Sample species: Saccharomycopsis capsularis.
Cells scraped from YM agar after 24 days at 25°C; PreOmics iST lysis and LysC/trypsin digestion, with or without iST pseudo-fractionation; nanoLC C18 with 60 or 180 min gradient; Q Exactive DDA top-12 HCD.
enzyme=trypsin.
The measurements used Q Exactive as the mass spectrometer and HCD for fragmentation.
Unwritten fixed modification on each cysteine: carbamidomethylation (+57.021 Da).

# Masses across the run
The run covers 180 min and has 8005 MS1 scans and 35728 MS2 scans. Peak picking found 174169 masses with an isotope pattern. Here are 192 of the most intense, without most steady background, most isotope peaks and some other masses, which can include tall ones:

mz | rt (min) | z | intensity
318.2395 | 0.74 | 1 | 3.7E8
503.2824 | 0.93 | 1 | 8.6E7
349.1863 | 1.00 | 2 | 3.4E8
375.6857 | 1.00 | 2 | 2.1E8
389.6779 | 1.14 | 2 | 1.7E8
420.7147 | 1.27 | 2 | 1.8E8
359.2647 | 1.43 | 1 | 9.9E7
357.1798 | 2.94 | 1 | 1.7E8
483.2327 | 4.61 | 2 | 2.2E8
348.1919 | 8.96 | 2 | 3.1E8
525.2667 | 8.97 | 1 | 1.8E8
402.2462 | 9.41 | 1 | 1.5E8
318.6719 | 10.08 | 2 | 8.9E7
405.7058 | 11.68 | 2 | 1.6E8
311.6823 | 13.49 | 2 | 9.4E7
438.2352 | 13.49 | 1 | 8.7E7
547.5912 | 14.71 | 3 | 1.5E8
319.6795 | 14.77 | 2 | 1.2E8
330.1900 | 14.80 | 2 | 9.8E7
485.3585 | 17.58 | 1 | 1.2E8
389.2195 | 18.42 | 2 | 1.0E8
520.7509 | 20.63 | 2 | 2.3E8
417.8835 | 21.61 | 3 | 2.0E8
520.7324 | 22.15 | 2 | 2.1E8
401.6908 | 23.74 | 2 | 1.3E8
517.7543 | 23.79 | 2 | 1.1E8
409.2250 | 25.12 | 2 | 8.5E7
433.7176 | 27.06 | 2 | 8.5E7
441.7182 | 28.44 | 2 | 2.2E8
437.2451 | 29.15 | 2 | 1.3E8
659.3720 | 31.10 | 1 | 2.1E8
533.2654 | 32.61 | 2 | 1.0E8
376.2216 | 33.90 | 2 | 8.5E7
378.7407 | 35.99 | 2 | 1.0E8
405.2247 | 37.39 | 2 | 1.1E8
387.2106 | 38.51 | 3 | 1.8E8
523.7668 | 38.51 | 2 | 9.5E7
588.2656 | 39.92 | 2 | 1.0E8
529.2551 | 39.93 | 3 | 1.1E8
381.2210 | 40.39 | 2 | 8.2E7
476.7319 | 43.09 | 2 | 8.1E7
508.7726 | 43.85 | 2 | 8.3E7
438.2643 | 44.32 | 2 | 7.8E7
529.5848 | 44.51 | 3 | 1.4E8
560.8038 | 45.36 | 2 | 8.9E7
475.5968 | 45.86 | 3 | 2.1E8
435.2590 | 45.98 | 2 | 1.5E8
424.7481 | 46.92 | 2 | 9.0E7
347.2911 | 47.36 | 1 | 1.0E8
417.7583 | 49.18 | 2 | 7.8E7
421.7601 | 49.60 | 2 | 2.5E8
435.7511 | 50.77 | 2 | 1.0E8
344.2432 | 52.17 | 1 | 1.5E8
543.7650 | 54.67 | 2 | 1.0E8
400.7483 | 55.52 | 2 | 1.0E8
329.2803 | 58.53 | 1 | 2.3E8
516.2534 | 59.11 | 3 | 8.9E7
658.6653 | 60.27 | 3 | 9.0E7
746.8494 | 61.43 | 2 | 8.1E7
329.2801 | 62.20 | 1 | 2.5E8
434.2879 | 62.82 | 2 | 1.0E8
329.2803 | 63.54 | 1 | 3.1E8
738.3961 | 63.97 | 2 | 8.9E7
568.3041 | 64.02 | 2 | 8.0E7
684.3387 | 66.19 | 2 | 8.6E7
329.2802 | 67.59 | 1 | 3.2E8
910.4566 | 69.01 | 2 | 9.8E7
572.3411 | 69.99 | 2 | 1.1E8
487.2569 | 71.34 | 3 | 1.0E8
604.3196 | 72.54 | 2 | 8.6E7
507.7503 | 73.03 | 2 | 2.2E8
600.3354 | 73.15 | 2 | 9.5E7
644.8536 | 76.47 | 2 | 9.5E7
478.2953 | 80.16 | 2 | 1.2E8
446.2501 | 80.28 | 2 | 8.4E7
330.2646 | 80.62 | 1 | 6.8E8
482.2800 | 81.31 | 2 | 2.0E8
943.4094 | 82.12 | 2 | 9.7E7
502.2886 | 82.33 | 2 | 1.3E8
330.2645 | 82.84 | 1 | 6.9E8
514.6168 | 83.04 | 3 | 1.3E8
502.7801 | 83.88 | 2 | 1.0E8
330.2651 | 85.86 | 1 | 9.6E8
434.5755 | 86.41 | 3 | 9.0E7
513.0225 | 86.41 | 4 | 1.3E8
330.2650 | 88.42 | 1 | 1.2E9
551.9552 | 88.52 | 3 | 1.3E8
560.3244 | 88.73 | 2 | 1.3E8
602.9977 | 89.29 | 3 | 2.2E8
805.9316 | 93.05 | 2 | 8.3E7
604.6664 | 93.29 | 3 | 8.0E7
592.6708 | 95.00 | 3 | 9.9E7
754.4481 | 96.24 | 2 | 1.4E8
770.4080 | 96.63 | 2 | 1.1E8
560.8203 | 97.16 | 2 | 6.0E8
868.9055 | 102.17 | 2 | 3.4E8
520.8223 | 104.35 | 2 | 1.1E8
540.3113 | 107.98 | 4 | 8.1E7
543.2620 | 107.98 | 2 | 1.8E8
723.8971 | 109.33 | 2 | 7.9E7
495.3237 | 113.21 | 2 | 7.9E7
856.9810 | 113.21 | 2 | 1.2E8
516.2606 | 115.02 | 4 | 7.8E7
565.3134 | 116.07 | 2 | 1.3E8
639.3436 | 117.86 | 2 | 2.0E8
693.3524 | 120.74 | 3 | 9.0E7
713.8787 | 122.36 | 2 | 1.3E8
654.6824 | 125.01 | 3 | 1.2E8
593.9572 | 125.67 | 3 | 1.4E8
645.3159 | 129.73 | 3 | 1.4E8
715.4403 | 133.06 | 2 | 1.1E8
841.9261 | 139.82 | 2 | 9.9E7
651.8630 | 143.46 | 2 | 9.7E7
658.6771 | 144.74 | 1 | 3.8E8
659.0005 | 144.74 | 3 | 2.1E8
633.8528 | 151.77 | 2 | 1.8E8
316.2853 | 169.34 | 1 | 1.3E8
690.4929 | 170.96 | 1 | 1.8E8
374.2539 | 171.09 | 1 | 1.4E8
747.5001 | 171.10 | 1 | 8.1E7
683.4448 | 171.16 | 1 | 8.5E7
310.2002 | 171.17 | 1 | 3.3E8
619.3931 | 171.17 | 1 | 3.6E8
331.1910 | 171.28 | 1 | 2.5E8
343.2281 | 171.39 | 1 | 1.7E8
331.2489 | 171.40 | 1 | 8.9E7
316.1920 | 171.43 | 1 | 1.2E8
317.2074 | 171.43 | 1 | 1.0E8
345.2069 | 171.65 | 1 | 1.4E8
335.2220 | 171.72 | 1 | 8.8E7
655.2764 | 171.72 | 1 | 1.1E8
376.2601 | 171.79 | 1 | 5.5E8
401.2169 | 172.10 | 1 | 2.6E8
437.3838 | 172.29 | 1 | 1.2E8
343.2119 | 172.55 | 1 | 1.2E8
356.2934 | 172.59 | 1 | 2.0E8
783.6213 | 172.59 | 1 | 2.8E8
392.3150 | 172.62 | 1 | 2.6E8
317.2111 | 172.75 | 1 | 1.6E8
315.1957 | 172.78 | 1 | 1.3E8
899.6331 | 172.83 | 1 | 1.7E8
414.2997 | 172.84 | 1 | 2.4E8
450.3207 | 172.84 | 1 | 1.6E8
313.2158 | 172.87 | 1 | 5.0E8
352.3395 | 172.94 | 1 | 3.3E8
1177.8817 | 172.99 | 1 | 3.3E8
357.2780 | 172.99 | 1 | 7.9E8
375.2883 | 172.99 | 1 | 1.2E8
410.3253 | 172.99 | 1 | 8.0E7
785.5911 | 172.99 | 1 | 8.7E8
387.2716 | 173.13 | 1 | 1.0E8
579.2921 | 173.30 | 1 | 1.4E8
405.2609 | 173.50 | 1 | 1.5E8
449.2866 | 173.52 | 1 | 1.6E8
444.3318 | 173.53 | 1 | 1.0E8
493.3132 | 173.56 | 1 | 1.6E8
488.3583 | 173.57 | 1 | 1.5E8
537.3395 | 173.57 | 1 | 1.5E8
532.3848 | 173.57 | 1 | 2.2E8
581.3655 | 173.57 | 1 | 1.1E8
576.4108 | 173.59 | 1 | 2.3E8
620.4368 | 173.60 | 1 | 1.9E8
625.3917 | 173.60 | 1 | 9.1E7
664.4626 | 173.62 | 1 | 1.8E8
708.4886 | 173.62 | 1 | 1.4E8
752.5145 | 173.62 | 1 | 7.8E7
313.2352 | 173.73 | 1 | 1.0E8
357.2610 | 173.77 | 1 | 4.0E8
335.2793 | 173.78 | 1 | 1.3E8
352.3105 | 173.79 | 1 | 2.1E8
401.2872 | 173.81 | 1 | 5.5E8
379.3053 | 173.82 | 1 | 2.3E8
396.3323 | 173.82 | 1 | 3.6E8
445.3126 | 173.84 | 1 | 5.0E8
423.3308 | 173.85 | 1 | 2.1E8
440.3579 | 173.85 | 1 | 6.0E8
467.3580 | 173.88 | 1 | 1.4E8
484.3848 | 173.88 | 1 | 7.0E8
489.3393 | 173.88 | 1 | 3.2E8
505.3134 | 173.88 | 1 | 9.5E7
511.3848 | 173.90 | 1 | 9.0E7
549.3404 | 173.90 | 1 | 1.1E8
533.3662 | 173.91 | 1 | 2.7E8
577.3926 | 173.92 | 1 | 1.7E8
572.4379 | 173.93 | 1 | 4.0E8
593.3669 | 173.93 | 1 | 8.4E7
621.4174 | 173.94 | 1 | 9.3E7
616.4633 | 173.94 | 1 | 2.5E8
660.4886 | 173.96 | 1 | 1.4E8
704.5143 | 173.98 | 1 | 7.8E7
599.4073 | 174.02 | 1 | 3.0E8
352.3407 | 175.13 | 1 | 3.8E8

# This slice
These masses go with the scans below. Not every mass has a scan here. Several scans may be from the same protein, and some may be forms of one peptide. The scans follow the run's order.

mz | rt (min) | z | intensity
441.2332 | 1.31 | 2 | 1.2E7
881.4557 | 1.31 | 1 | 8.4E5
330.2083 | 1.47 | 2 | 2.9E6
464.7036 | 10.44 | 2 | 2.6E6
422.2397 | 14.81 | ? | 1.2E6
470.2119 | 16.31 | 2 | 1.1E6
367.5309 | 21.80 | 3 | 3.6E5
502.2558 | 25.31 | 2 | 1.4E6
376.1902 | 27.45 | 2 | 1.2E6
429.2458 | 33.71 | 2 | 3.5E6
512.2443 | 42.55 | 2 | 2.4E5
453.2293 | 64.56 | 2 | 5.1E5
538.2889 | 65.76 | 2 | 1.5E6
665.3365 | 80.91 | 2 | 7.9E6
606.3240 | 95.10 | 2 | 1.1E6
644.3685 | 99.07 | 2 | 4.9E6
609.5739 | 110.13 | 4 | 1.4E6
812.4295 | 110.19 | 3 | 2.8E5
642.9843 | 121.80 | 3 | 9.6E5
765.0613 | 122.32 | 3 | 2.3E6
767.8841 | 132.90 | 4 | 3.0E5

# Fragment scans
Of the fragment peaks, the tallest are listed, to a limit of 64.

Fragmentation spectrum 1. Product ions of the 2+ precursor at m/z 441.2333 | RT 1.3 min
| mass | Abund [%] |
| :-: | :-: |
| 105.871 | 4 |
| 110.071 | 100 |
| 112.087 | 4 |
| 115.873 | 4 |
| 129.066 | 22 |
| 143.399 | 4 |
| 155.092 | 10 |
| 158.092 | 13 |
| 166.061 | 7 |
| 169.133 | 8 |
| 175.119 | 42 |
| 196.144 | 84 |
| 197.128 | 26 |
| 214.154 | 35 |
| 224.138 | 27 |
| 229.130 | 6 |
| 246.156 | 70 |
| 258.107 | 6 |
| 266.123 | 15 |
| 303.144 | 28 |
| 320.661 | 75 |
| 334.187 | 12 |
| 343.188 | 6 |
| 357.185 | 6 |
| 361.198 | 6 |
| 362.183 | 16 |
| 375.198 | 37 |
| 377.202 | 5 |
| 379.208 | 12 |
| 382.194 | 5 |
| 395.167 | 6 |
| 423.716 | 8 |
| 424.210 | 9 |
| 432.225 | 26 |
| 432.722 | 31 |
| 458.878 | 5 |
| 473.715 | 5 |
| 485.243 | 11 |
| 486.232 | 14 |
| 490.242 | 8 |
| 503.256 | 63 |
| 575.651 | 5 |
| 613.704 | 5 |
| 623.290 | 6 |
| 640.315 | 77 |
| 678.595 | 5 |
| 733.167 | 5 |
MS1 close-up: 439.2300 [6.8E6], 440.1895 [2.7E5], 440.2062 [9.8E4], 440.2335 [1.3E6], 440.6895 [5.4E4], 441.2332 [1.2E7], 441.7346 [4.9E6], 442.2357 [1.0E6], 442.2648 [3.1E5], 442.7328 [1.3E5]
Peak annotations:
175.12	y_1
246.16	y_2
375.20	y_3
503.26	y_4
640.32	y_5
320.66	y_5++
377.20	y_6++
379.21	b_3
158.09	y_1-NH3
229.13	y_2-NH3
357.19	y_3-H2O
485.24	y_4-H2O
486.23	y_4-NH3
623.29	y_5-NH3
224.14	b_2-H2O
361.20	b_3-H2O
362.18	b_3-NH3
490.24	b_4-NH3
214.15	a_2
432.23	precursor-H2O++
432.72	precursor-NH3++
258.11	internal-QE
266.12	internal-HQ
395.17	internal-HQE
110.07	immonium H
112.09	immonium R-NH3
Putative peptide: QIHQEAR 0.99

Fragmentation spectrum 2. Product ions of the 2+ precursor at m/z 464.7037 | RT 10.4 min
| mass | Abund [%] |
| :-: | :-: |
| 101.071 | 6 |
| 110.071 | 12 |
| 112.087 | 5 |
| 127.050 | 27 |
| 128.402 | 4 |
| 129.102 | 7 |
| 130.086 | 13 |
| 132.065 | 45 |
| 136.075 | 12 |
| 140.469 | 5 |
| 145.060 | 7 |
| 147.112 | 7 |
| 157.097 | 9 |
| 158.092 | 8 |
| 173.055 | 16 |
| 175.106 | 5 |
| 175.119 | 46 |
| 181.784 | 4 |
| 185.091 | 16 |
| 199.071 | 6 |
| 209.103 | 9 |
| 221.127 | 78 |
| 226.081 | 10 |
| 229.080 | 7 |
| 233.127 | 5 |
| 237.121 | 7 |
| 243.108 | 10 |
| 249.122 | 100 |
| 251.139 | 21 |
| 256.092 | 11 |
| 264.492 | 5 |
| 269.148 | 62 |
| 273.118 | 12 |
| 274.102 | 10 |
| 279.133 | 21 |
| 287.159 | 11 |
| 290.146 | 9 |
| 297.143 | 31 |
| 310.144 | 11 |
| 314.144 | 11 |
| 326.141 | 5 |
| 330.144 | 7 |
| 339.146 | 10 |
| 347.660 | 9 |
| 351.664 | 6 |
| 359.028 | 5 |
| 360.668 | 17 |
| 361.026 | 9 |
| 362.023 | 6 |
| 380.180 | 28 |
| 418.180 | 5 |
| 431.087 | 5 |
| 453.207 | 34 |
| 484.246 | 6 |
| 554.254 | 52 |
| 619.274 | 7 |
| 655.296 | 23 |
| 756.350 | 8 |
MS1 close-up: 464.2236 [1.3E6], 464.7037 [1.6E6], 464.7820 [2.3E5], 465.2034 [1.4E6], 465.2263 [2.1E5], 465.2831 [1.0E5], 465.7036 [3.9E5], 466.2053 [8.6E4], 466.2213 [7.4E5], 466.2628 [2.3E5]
Peak annotations:
175.12	y_1
290.15	y_2
453.21	y_3
554.25	y_4
655.30	y_5
756.35	y_6
173.06	b_2
274.10	b_3
158.09	y_1-NH3
273.12	y_2-NH3
256.09	b_3-H2O
145.06	a_2
112.09	immonium R-NH3
136.08	immonium Y
Putative peptide: GDTTTYDR 0.99

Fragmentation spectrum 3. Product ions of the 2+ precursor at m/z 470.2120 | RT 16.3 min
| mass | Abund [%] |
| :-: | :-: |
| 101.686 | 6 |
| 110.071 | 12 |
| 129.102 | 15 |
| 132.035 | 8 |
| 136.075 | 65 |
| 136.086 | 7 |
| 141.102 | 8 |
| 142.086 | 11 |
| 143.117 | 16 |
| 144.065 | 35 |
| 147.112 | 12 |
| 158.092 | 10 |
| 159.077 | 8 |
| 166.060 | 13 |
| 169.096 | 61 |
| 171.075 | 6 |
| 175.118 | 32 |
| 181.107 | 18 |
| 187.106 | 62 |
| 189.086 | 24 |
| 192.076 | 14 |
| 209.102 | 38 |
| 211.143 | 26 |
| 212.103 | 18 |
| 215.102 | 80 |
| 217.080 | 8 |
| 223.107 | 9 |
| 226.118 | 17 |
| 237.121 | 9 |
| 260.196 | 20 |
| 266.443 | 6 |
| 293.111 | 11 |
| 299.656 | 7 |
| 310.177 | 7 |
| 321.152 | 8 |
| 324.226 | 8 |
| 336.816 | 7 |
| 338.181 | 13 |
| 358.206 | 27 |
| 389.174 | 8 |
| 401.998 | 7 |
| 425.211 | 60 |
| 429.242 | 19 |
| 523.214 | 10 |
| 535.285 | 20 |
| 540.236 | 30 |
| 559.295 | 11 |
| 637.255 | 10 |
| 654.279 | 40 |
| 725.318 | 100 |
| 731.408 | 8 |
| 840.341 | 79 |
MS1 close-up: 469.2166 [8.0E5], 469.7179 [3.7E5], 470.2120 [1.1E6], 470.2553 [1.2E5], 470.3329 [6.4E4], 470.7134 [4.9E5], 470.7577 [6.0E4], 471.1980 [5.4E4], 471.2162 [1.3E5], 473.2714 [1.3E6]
Peak annotations:
175.12	y_1
338.18	y_2
425.21	y_3
540.24	y_4
654.28	y_5
725.32	y_6
840.34	y_7
215.10	b_2
158.09	y_1-NH3
321.15	y_2-NH3
523.21	y_4-NH3
637.26	y_5-NH3
187.11	a_2
136.08	immonium Y
Putative peptide: VDANDSYR 0.99

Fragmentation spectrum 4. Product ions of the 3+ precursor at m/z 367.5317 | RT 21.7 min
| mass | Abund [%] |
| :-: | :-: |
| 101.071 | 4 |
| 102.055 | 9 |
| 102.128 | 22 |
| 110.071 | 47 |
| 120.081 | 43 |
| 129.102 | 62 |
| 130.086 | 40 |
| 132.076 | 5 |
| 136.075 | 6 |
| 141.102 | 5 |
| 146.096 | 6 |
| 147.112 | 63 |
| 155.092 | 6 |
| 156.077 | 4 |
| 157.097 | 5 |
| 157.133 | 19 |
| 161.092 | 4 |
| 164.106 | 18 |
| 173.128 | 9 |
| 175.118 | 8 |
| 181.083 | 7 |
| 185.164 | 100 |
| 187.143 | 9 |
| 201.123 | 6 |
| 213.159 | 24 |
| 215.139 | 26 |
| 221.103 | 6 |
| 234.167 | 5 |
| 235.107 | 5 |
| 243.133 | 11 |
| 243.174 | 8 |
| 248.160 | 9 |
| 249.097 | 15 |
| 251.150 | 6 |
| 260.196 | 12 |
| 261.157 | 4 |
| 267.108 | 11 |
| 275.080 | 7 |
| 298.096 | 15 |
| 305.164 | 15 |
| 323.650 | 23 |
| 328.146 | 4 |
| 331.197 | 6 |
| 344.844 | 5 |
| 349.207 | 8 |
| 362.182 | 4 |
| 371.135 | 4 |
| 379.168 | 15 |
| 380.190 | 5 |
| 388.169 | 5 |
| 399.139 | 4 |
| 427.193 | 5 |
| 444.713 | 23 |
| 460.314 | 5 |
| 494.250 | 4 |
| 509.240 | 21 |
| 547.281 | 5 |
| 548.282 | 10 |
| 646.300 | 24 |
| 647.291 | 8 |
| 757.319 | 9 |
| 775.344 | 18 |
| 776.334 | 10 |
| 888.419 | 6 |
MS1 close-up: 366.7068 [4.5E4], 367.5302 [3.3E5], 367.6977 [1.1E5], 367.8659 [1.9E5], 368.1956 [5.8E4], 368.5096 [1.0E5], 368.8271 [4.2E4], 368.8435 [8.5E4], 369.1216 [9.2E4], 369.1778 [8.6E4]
Peak annotations:
147.11	y_1
248.16	y_2
349.21	y_3
509.24	y_4
646.30	y_5
323.65	y_5++
775.34	y_6
388.17	y_6++
888.42	y_7
444.71	y_7++
494.25	y_8++
213.16	b_2
129.10	y_1-H2O
130.09	y_1-NH3
331.20	y_3-H2O
757.32	y_6-H2O
379.17	y_6-H2O++
185.16	a_2
215.14	internal-LE-CO
243.13	internal-LE
249.10	internal-EH-H2O
267.11	internal-EH
298.10	internal-HC
362.18	internal-LEH-H2O
380.19	internal-LEH
102.06	immonium E
110.07	immonium H
Putative peptide: IVLEHCTTK 0.99

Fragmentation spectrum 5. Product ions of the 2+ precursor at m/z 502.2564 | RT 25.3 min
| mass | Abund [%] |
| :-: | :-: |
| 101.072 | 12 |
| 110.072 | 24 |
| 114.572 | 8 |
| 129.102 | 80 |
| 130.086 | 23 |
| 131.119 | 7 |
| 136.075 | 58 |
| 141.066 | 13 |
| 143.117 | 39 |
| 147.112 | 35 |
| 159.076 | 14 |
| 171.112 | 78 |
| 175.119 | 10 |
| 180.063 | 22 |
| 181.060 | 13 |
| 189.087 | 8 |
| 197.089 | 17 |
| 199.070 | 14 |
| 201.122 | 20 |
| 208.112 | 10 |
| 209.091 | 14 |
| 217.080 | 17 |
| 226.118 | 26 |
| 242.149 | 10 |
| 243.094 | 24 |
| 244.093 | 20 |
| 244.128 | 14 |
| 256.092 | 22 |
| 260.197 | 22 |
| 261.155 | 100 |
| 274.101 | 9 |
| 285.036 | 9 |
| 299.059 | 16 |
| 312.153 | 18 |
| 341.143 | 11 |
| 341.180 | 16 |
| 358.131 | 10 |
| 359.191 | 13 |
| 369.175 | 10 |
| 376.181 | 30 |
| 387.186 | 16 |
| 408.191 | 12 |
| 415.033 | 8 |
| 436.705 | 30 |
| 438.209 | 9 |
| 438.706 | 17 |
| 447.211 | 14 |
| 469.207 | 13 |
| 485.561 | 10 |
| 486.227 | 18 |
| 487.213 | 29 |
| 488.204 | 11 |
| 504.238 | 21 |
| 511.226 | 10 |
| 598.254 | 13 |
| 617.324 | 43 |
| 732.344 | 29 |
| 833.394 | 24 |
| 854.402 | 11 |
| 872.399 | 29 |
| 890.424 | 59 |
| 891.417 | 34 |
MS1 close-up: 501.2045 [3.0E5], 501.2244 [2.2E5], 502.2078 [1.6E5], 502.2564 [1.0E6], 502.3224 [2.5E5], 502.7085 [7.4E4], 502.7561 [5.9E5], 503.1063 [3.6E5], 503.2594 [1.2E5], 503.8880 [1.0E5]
Peak annotations:
147.11	y_1
261.16	y_2
376.18	y_3
504.24	y_4
617.32	y_5
732.34	y_6
833.39	y_7
890.42	y_8
171.11	b_2
387.19	b_4
129.10	y_1-H2O
130.09	y_1-NH3
244.13	y_2-NH3
486.23	y_4-H2O
487.21	y_4-NH3
408.19	y_7-H2O++
872.40	y_8-H2O
436.71	y_8-H2O++
369.18	b_4-H2O
143.12	a_2
359.19	a_4
141.07	internal-GT-H2O
159.08	internal-GT
189.09	internal-TD-CO
199.07	internal-TD-H2O
217.08	internal-TD
242.15	internal-IQ
244.09	internal-QD
256.09	internal-GTD-H2O
274.10	internal-GTD
358.13	internal-QDN
101.07	immonium Q
Putative peptide: IGTDIQDNK 0.99

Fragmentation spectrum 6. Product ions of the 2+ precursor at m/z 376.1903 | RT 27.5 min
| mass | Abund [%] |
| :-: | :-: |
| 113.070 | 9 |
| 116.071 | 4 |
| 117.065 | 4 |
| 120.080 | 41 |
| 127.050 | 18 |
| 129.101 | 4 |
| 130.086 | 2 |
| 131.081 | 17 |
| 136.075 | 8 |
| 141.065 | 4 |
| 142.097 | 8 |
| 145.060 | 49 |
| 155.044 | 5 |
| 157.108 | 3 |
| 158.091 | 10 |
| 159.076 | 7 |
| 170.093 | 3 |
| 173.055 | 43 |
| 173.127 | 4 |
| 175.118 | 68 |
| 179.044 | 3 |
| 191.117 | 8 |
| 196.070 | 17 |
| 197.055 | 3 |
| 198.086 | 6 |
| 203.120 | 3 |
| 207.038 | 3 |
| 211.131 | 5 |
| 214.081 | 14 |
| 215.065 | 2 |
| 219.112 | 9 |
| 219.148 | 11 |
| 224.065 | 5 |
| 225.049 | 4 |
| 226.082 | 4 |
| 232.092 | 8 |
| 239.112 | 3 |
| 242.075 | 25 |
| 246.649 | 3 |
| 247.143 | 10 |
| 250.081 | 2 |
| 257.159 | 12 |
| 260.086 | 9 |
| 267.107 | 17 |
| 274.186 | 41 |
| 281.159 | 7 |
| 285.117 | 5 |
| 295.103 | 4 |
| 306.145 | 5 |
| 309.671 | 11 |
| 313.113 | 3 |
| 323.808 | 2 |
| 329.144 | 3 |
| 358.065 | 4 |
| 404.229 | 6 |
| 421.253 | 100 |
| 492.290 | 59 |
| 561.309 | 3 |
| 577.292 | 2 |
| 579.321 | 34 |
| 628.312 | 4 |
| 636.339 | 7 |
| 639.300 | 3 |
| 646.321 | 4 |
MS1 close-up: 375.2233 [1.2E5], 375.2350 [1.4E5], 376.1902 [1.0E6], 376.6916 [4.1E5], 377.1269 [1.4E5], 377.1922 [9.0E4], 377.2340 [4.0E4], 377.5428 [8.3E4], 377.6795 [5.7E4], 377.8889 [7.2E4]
Peak annotations:
175.12	y_1
274.19	y_2
421.25	y_3
492.29	y_4
246.65	y_4++
579.32	y_5
636.34	y_6
173.06	b_2
260.09	b_3
157.11	y_1-H2O
158.09	y_1-NH3
257.16	y_2-NH3
404.23	y_3-NH3
561.31	y_5-H2O
281.16	y_5-H2O++
309.67	y_6-H2O++
155.04	b_2-H2O
242.08	b_3-H2O
313.11	b_4-H2O
145.06	a_2
232.09	a_3
131.08	internal-SA-CO
141.07	internal-SA-H2O
159.08	internal-SA
191.12	internal-AF-CO
219.11	internal-AF
219.15	internal-FV-CO
247.14	internal-FV
306.15	internal-SAF
120.08	immonium F
Putative peptide: DGSAFVR 0.99

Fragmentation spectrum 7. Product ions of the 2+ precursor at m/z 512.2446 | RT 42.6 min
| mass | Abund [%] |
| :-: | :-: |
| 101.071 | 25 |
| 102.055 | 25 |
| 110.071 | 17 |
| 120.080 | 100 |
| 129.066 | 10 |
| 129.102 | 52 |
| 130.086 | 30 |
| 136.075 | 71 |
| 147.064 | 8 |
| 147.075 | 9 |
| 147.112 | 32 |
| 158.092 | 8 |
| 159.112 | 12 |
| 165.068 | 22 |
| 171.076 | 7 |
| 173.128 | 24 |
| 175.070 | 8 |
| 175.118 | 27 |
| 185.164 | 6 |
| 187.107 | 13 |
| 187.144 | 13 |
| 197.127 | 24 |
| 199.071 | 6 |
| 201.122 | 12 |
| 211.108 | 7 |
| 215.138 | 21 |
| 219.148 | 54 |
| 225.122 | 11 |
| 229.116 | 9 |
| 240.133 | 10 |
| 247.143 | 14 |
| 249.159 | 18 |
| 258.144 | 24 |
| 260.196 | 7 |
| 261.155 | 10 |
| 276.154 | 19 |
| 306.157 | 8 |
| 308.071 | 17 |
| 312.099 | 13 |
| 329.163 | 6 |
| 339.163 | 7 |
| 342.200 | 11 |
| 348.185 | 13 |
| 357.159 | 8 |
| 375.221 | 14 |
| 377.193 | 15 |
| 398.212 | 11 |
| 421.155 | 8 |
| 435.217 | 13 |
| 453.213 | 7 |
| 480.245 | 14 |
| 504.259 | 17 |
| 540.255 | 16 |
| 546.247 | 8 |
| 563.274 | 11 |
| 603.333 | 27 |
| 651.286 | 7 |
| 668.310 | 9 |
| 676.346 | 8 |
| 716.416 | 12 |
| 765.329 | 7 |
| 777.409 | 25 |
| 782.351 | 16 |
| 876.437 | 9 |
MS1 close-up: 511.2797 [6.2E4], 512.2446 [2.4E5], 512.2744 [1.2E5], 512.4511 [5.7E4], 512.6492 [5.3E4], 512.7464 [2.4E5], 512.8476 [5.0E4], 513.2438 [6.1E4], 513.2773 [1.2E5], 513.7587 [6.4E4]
Peak annotations:
147.11	y_1
276.15	y_2
375.22	y_3
504.26	y_4
603.33	y_5
716.42	y_6
876.44	y_7
308.07	b_2
421.16	b_3
129.10	y_1-H2O
130.09	y_1-NH3
258.14	y_2-H2O
357.16	b_3-CH4SO
480.25	precursor-CH4SO++
102.06	immonium E
Putative peptide: M(+15.99)CLVEVEK 0.99

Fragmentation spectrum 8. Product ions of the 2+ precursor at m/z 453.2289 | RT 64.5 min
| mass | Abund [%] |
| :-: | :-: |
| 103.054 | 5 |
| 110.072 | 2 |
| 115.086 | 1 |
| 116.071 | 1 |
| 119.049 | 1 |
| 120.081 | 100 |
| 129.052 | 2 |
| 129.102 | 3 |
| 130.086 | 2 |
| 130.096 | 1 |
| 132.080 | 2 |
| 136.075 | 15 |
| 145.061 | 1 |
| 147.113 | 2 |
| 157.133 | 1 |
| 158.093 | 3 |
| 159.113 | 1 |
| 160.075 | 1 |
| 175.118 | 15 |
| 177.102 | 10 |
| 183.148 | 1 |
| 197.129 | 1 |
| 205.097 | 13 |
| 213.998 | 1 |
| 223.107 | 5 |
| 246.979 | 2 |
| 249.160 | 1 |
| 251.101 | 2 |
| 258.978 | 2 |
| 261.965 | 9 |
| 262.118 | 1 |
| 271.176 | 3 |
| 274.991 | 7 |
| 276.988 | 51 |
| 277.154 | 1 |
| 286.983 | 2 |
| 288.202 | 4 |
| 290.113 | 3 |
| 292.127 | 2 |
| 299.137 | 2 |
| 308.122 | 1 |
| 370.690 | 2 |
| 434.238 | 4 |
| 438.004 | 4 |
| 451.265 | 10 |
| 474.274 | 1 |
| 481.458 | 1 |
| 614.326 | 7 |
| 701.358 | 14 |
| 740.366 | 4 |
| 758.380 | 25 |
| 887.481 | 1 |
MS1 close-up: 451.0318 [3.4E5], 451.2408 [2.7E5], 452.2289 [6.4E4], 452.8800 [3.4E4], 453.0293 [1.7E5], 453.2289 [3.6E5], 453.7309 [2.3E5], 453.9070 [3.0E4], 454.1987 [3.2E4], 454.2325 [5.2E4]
Peak annotations:
175.12	y_1
288.20	y_2
451.27	y_3
614.33	y_4
701.36	y_5
758.38	y_6
205.10	b_2
292.13	b_3
158.09	y_1-NH3
271.18	y_2-NH3
434.24	y_3-NH3
740.37	y_6-H2O
370.69	y_6-H2O++
177.10	a_2
145.06	internal-GS
223.11	internal-SY-CO
249.16	internal-YL-CO
251.10	internal-SY
277.15	internal-YL
290.11	internal-GSY-H2O
308.12	internal-GSY
120.08	immonium F
136.08	immonium Y
Putative peptide: FGSYYLR 0.99

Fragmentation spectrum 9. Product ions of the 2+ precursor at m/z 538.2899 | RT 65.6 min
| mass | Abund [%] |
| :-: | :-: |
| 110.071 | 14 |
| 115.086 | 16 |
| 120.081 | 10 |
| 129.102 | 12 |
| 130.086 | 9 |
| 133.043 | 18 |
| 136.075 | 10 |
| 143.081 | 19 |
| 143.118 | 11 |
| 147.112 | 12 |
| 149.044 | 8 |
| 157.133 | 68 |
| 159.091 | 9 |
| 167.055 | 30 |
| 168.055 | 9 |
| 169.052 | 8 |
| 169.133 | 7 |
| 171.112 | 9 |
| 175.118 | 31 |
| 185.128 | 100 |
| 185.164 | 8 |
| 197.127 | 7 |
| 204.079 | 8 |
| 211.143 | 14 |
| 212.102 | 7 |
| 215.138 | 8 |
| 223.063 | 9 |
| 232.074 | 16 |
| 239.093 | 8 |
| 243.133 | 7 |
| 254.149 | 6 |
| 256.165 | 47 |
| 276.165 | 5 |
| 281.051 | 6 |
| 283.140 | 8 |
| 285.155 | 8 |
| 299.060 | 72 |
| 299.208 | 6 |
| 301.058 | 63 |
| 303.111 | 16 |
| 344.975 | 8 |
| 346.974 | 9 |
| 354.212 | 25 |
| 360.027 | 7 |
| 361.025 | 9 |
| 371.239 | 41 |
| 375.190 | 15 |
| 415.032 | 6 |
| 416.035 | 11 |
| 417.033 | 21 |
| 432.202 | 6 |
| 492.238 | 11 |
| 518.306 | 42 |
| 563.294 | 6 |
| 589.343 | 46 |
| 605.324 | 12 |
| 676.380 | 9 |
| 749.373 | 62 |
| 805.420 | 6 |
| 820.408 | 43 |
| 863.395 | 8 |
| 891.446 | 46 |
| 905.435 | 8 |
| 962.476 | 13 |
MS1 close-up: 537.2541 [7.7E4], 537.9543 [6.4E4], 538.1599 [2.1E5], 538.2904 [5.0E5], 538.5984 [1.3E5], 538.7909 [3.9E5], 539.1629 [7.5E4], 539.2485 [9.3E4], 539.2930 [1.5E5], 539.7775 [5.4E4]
Peak annotations:
175.12	y_1
371.24	y_3
518.31	y_4
589.34	y_5
749.37	y_6
375.19	y_6++
820.41	y_7
891.45	y_8
962.48	y_9
185.13	b_2
256.17	b_3
354.21	y_3-NH3
157.13	a_2
115.09	internal-AA-CO
143.08	internal-AA
169.13	internal-PV-CO
197.13	internal-PV
204.08	internal-AC-CO
232.07	internal-AC
303.11	internal-AAC
120.08	immonium F
133.04	immonium C(cam)
Putative peptide: LAAACAFPVR 0.99

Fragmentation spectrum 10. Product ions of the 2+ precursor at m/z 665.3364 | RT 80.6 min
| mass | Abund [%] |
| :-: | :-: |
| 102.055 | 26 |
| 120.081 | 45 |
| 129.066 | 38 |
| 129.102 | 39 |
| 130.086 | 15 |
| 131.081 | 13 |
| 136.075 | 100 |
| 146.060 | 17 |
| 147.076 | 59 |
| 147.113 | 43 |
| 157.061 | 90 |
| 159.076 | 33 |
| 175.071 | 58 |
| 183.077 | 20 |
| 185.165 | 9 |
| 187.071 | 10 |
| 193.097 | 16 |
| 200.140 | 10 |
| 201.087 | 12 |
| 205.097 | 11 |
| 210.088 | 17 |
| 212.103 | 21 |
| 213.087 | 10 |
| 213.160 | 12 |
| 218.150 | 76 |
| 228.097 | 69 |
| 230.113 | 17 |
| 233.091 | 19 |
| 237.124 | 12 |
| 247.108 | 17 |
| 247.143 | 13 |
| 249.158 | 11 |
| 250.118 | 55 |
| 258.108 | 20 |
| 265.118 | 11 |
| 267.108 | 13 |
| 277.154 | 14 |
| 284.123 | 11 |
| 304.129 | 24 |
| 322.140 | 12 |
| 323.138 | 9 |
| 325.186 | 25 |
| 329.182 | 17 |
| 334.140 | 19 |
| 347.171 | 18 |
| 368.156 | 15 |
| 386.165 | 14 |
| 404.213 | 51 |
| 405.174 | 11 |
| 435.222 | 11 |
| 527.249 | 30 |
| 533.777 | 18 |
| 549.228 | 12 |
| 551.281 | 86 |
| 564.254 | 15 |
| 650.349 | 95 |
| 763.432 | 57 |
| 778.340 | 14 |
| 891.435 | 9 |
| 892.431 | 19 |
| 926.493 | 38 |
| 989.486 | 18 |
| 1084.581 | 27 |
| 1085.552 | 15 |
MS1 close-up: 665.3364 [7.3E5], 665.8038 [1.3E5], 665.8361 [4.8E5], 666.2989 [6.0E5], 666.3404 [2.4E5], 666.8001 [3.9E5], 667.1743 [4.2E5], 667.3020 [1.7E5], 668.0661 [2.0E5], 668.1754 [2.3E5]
Peak annotations:
147.11	y_1
218.15	y_2
404.21	y_4
551.28	y_5
650.35	y_6
763.43	y_7
926.49	y_8
159.08	b_2
129.10	y_1-H2O
130.09	y_1-NH3
200.14	y_2-H2O
329.18	y_3-H2O
533.78	y_10-H2O++
228.10	b_3-H2O
386.17	b_5-H2O
549.23	b_6-H2O
131.08	a_2
183.08	internal-EA-H2O
185.17	internal-IV-CO
187.07	internal-GE
201.09	internal-EA
205.10	internal-FG
213.16	internal-IV
237.12	internal-TY-CO
247.11	internal-TY-H2O
247.14	internal-VF
249.16	internal-YI-CO
258.11	internal-GEA
265.12	internal-TY
277.15	internal-YI
304.13	internal-GTY-H2O
322.14	internal-GTY
334.14	internal-FGE
405.17	internal-FGEA
435.22	internal-GTYI
102.06	immonium E
120.08	immonium F
136.08	immonium Y
Putative peptide: SASGTYIVFGEAK 0.99

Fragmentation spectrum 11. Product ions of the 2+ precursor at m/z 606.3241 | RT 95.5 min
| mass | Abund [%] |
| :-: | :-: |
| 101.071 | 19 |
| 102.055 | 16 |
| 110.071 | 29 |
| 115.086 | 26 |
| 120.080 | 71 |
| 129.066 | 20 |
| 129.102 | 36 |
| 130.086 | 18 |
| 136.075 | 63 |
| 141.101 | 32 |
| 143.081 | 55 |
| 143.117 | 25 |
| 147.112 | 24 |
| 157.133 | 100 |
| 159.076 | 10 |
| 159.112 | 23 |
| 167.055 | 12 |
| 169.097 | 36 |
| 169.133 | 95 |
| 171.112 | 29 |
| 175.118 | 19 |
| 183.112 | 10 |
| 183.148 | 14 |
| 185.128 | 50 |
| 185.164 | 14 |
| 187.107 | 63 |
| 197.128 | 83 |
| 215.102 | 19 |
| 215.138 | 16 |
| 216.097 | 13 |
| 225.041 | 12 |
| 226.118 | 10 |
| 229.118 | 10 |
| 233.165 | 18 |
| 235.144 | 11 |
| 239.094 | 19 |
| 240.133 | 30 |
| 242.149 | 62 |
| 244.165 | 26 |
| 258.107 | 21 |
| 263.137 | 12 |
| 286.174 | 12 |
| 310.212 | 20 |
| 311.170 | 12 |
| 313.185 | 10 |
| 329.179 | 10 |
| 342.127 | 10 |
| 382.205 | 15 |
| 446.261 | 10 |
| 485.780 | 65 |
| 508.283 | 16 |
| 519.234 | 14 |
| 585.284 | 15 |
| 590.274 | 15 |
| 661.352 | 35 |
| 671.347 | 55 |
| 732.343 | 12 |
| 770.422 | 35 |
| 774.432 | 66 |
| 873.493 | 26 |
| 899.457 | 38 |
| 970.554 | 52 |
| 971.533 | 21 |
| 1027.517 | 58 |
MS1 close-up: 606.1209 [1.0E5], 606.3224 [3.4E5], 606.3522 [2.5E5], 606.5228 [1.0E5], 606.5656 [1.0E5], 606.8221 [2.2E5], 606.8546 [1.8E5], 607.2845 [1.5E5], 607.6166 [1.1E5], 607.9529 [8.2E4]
Peak annotations:
175.12	y_1
508.28	y_4
671.35	y_5
770.42	y_6
899.46	y_7
1027.52	y_9
185.13	b_2
242.15	b_3
313.19	b_4
157.13	a_2
258.11	internal-GAE
102.06	immonium E
120.08	immonium F
136.08	immonium Y
Putative peptide: ALGAEVYVFSR 0.99

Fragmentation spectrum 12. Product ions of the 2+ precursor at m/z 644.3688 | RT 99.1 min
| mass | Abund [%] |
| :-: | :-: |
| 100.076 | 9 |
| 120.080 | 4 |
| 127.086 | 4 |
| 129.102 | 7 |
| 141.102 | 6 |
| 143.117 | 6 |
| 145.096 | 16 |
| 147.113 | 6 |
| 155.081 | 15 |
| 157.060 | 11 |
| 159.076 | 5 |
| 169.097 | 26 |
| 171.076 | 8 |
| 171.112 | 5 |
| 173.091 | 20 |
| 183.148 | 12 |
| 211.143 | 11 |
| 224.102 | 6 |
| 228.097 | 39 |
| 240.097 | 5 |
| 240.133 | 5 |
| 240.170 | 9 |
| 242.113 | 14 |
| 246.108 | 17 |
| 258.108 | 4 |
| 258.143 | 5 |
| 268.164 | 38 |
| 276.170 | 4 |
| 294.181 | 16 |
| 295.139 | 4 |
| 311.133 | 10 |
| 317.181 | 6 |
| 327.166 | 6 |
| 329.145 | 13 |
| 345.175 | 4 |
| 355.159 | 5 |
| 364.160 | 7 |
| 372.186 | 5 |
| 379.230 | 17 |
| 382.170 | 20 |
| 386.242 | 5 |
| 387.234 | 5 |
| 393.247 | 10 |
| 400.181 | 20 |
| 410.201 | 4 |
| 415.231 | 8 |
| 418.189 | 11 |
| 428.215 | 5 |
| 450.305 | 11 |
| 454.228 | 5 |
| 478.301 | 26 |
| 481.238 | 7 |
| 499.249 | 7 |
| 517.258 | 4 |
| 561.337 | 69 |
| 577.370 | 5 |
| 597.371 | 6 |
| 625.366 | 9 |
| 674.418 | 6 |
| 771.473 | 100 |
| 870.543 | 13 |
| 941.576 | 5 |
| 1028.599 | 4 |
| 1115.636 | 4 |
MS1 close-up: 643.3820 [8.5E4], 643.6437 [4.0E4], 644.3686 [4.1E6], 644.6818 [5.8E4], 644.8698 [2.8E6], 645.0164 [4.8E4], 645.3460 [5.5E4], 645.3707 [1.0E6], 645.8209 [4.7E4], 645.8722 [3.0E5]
Peak annotations:
147.11	y_1
294.18	y_2
393.25	y_3
561.34	y_5
674.42	y_6
771.47	y_7
386.24	y_7++
870.54	y_8
1028.60	y_10
1115.64	y_11
173.09	b_2
418.19	b_5
517.26	b_6
129.10	y_1-H2O
276.17	y_2-H2O
155.08	b_2-H2O
242.11	b_3-H2O
400.18	b_5-H2O
499.25	b_6-H2O
145.10	a_2
141.10	internal-PA-CO
143.12	internal-AV-CO
159.08	internal-SA
169.10	internal-PA
171.11	internal-AV
183.15	internal-PL-CO
211.14	internal-PL
228.10	internal-SAS-H2O
240.13	internal-ASV-H2O
246.11	internal-SAS
258.14	internal-ASV
268.16	internal-PAV
345.18	internal-SASV
379.23	internal-PLPA
415.23	internal-PAVF
478.30	internal-PLPAV
625.37	internal-PLPAVF
120.08	immonium F
Putative peptide: ATSASVPLPAVFK 0.85 / ATSSAVPLPAVFK 0.15
The order of two neighbouring residues is in doubt.

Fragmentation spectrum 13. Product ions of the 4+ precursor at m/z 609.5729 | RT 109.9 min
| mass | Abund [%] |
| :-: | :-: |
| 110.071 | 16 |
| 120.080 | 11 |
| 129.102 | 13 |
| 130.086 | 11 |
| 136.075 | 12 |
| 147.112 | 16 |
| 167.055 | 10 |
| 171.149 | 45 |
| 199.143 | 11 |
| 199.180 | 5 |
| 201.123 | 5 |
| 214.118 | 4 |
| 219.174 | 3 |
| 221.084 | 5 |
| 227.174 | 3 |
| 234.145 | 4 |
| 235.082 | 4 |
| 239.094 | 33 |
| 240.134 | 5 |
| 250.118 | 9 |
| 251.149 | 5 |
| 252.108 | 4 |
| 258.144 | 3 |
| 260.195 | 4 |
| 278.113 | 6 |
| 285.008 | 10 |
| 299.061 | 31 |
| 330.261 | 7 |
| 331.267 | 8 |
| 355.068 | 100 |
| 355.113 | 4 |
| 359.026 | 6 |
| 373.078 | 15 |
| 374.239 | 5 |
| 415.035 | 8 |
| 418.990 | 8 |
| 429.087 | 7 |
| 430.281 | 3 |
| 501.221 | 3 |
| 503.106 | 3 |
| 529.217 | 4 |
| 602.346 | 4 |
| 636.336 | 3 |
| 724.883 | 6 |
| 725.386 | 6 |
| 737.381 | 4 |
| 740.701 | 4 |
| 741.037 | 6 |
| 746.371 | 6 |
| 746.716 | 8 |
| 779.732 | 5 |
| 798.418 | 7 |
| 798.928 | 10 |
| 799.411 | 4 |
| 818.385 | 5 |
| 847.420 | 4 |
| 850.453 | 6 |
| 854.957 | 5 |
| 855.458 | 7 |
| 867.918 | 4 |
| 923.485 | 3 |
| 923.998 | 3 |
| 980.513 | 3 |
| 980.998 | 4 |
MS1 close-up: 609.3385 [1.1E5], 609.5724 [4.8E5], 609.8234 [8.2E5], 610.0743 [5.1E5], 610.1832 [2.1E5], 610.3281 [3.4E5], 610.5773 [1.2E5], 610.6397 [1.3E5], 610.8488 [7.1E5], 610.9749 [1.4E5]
Peak annotations:
147.11	y_1
260.20	y_2
374.24	y_3
602.35	y_5
724.88	y_12++
798.42	y_13++
854.96	y_14++
923.49	y_15++
980.51	y_16++
746.37	y_18+++
199.14	b_2
129.10	y_1-H2O
130.09	y_1-NH3
171.15	a_2
110.07	immonium H
120.08	immonium F
136.08	immonium Y
725.39	y_12++ iso1
855.46	y_14++ iso1
Putative peptide: VVNYNHLFPTRYTLDVENIK 0.99

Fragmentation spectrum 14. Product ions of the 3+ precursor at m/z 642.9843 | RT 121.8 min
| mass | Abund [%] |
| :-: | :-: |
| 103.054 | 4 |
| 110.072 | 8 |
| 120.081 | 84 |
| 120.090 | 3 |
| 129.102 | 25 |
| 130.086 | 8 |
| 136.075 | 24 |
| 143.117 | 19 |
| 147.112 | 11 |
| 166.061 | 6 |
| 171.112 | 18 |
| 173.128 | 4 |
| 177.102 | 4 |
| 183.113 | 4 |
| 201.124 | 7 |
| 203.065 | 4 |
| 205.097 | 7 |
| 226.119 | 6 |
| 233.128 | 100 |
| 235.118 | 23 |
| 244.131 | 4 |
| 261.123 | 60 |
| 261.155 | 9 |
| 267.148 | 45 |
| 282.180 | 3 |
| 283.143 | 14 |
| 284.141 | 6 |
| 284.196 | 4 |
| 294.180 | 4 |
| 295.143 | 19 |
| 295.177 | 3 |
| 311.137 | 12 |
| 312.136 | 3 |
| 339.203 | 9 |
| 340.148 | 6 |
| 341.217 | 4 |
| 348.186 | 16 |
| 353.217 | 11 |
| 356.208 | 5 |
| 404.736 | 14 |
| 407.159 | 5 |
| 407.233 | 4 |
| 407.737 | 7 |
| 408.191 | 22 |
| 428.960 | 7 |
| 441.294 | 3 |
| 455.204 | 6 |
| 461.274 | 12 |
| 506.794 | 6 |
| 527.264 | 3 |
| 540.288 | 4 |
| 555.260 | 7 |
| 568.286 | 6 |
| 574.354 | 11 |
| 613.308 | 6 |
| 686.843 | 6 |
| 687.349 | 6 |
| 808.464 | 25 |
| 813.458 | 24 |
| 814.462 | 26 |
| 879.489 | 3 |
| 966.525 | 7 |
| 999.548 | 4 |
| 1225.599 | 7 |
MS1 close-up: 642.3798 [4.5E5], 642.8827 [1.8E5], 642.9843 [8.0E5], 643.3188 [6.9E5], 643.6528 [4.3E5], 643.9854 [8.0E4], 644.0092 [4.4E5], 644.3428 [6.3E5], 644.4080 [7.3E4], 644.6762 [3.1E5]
Peak annotations:
147.11	y_1
261.16	y_2
348.19	y_3
461.27	y_4
574.35	y_5
356.21	y_6++
808.46	y_7
404.74	y_7++
879.49	y_8
966.53	y_9
1225.60	y_12
613.31	y_12++
686.84	y_13++
261.12	b_2
408.19	b_3
555.26	b_4
129.10	y_1-H2O
130.09	y_1-NH3
244.13	y_2-NH3
233.13	a_2
527.26	a_4
173.13	internal-LS-CO
177.10	internal-FG-CO
183.11	internal-LS-H2O
201.12	internal-LS
203.07	internal-SD
205.10	internal-FG
235.12	internal-PH
267.15	internal-FF-CO
283.14	internal-YF-CO
295.14	internal-FF
311.14	internal-YF
110.07	immonium H
120.08	immonium F
136.08	immonium Y
687.35	y_13++ iso1
Putative peptide: PYFFFGSDSAPHILSNK 0.99

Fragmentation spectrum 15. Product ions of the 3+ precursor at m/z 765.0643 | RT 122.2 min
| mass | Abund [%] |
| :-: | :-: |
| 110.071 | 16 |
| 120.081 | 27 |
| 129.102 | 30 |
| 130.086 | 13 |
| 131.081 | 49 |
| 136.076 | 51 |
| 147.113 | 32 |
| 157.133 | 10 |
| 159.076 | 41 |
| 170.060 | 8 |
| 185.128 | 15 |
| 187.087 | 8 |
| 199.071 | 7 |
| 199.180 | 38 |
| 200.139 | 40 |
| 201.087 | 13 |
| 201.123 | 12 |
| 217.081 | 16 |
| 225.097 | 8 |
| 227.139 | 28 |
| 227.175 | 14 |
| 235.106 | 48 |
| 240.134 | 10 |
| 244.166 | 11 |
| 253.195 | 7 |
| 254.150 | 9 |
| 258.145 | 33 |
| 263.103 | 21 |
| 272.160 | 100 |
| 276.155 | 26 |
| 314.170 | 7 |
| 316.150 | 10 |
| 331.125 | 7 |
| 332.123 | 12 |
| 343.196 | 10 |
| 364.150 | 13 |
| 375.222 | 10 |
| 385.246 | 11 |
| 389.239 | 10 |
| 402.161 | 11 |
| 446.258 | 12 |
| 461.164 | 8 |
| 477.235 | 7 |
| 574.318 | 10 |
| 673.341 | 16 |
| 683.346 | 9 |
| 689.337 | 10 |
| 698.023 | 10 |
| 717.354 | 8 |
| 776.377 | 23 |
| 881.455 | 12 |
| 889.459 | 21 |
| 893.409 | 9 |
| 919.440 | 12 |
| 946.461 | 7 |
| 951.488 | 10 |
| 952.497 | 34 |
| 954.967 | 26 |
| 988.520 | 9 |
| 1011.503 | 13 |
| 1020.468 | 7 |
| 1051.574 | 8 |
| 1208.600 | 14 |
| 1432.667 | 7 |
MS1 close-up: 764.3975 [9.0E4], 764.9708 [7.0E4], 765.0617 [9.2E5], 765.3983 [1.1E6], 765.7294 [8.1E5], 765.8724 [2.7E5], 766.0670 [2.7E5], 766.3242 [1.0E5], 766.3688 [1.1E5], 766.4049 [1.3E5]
Peak annotations: none made
Putative peptide: none found

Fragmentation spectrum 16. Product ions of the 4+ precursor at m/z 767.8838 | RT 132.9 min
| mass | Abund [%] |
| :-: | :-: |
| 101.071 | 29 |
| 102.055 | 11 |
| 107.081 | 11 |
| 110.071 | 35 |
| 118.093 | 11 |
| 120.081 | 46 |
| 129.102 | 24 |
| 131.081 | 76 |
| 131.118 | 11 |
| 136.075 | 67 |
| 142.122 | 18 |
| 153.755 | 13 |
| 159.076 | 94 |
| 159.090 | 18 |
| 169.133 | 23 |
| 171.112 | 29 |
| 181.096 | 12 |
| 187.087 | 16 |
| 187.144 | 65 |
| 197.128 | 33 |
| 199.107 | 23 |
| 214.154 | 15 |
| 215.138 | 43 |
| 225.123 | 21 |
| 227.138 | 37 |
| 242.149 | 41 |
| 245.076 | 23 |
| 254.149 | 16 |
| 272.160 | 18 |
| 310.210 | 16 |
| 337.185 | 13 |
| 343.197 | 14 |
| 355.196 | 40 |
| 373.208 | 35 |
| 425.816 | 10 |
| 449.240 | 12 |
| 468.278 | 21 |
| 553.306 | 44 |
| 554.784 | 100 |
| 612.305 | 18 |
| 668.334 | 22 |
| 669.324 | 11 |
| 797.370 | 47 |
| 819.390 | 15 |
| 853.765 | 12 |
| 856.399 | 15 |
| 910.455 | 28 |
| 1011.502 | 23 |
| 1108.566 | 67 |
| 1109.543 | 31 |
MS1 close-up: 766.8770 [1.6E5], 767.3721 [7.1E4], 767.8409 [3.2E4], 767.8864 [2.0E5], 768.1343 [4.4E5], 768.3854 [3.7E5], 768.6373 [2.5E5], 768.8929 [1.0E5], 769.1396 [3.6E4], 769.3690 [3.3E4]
Peak annotations:
553.31	y_4
668.33	y_5
797.37	y_6
910.46	y_7
1011.50	y_8
1108.57	y_9
554.78	y_9++
612.31	y_10++
159.08	b_2
272.16	b_3
373.21	b_4
129.10	y_1-H2O
856.40	y_14-H2O++
254.15	b_3-H2O
355.20	b_4-H2O
468.28	b_5-H2O
131.08	a_2
171.11	internal-PT-CO
181.10	internal-PT-H2O
187.14	internal-LT-CO
197.13	internal-LT-H2O
199.11	internal-PT
214.15	internal-IQ-CO
215.14	internal-LT
242.15	internal-IQ
245.08	internal-DE
343.20	internal-TIQ
101.07	immonium Q
102.06	immonium E
110.07	immonium H
120.08	immonium F
136.08	immonium Y
Putative peptide: SALTIQLIQSHFVDEYDPTIEDSYRK 0.90

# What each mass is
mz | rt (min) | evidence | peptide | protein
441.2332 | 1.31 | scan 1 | QIHQEAR | RRM domain-containing protein (A0AAV5QIS2)
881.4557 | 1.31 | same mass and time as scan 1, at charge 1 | QIHQEAR | RRM domain-containing protein (A0AAV5QIS2)
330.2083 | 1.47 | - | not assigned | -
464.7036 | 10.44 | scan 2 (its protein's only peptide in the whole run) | GDTTTYDR | GH16 domain-containing protein (A0AAV5QEK6) (rests on one peptide)
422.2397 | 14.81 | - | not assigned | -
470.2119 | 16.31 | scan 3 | VDANDSYR | Uncharacterized protein (A0AAV5QKG7)
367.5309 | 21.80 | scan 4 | IVLEHCTTK | dihydroorotase (A0AAV5QQV9)
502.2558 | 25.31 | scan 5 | IGTDIQDNK | Farnesyl pyrophosphate synthase (A0AAV5QKC7)
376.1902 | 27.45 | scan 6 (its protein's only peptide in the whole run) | DGSAFVR | Translocon subunit (A0AAV5QPX5) (rests on one peptide)
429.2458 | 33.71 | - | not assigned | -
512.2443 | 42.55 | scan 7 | M(+15.99)CLVEVEK | NADH-ubiquinone oxidoreductase 78 kDa subunit, mitochondrial (A0AAV5QKI3)
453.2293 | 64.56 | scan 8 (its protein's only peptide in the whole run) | FGSYYLR | Dolichyl-phosphate-mannose--protein mannosyltransferase (A0AAV5QVH7) (rests on one peptide)
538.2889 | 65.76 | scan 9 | LAAACAFPVR | NADH-ubiquinone oxidoreductase 78 kDa subunit, mitochondrial (A0AAV5QKI3)
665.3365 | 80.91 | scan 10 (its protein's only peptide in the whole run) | SASGTYIVFGEAK | Nascent polypeptide-associated complex subunit alpha (A0AAV5QST2) (rests on one peptide)
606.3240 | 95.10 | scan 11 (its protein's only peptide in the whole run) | ALGAEVYVFSR | alcohol dehydrogenase (NADP(+)) (A0AAV5QS31) (rests on one peptide)
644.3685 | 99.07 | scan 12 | ATSASVPLPAVFK | L2 (A0AAV5QK44)
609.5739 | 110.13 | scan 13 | VVNYNHLFPTRYTLDVENIK | Ribosomal 60S subunit protein L27A (A0AAV5QKB6)
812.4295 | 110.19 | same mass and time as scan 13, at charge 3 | VVNYNHLFPTRYTLDVENIK | Ribosomal 60S subunit protein L27A (A0AAV5QKB6)
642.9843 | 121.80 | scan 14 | PYFFFGSDSAPHILSNK | dihydroorotase (A0AAV5QQV9)
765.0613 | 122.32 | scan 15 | not assigned | -
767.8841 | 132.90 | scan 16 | SALTIQLIQSHFVDEYDPTIEDSYRK | Ras family GTPase (A0AAV5QXH3)

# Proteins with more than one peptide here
- Scans 4 and 14: 2 peptides of dihydroorotase (DASC09_038630, A0AAV5QQV9, Saccharomycopsis crataegensis). These scans cover residues 185-193 and 260-276 of its 372 residues.
- Scans 7 and 9: 2 peptides of NADH-ubiquinone oxidoreductase 78 kDa subunit, mitochondrial (DASC09_024410, A0AAV5QKI3, Saccharomycopsis crataegensis). These scans cover residues 76-83 and 87-96 of its 728 residues.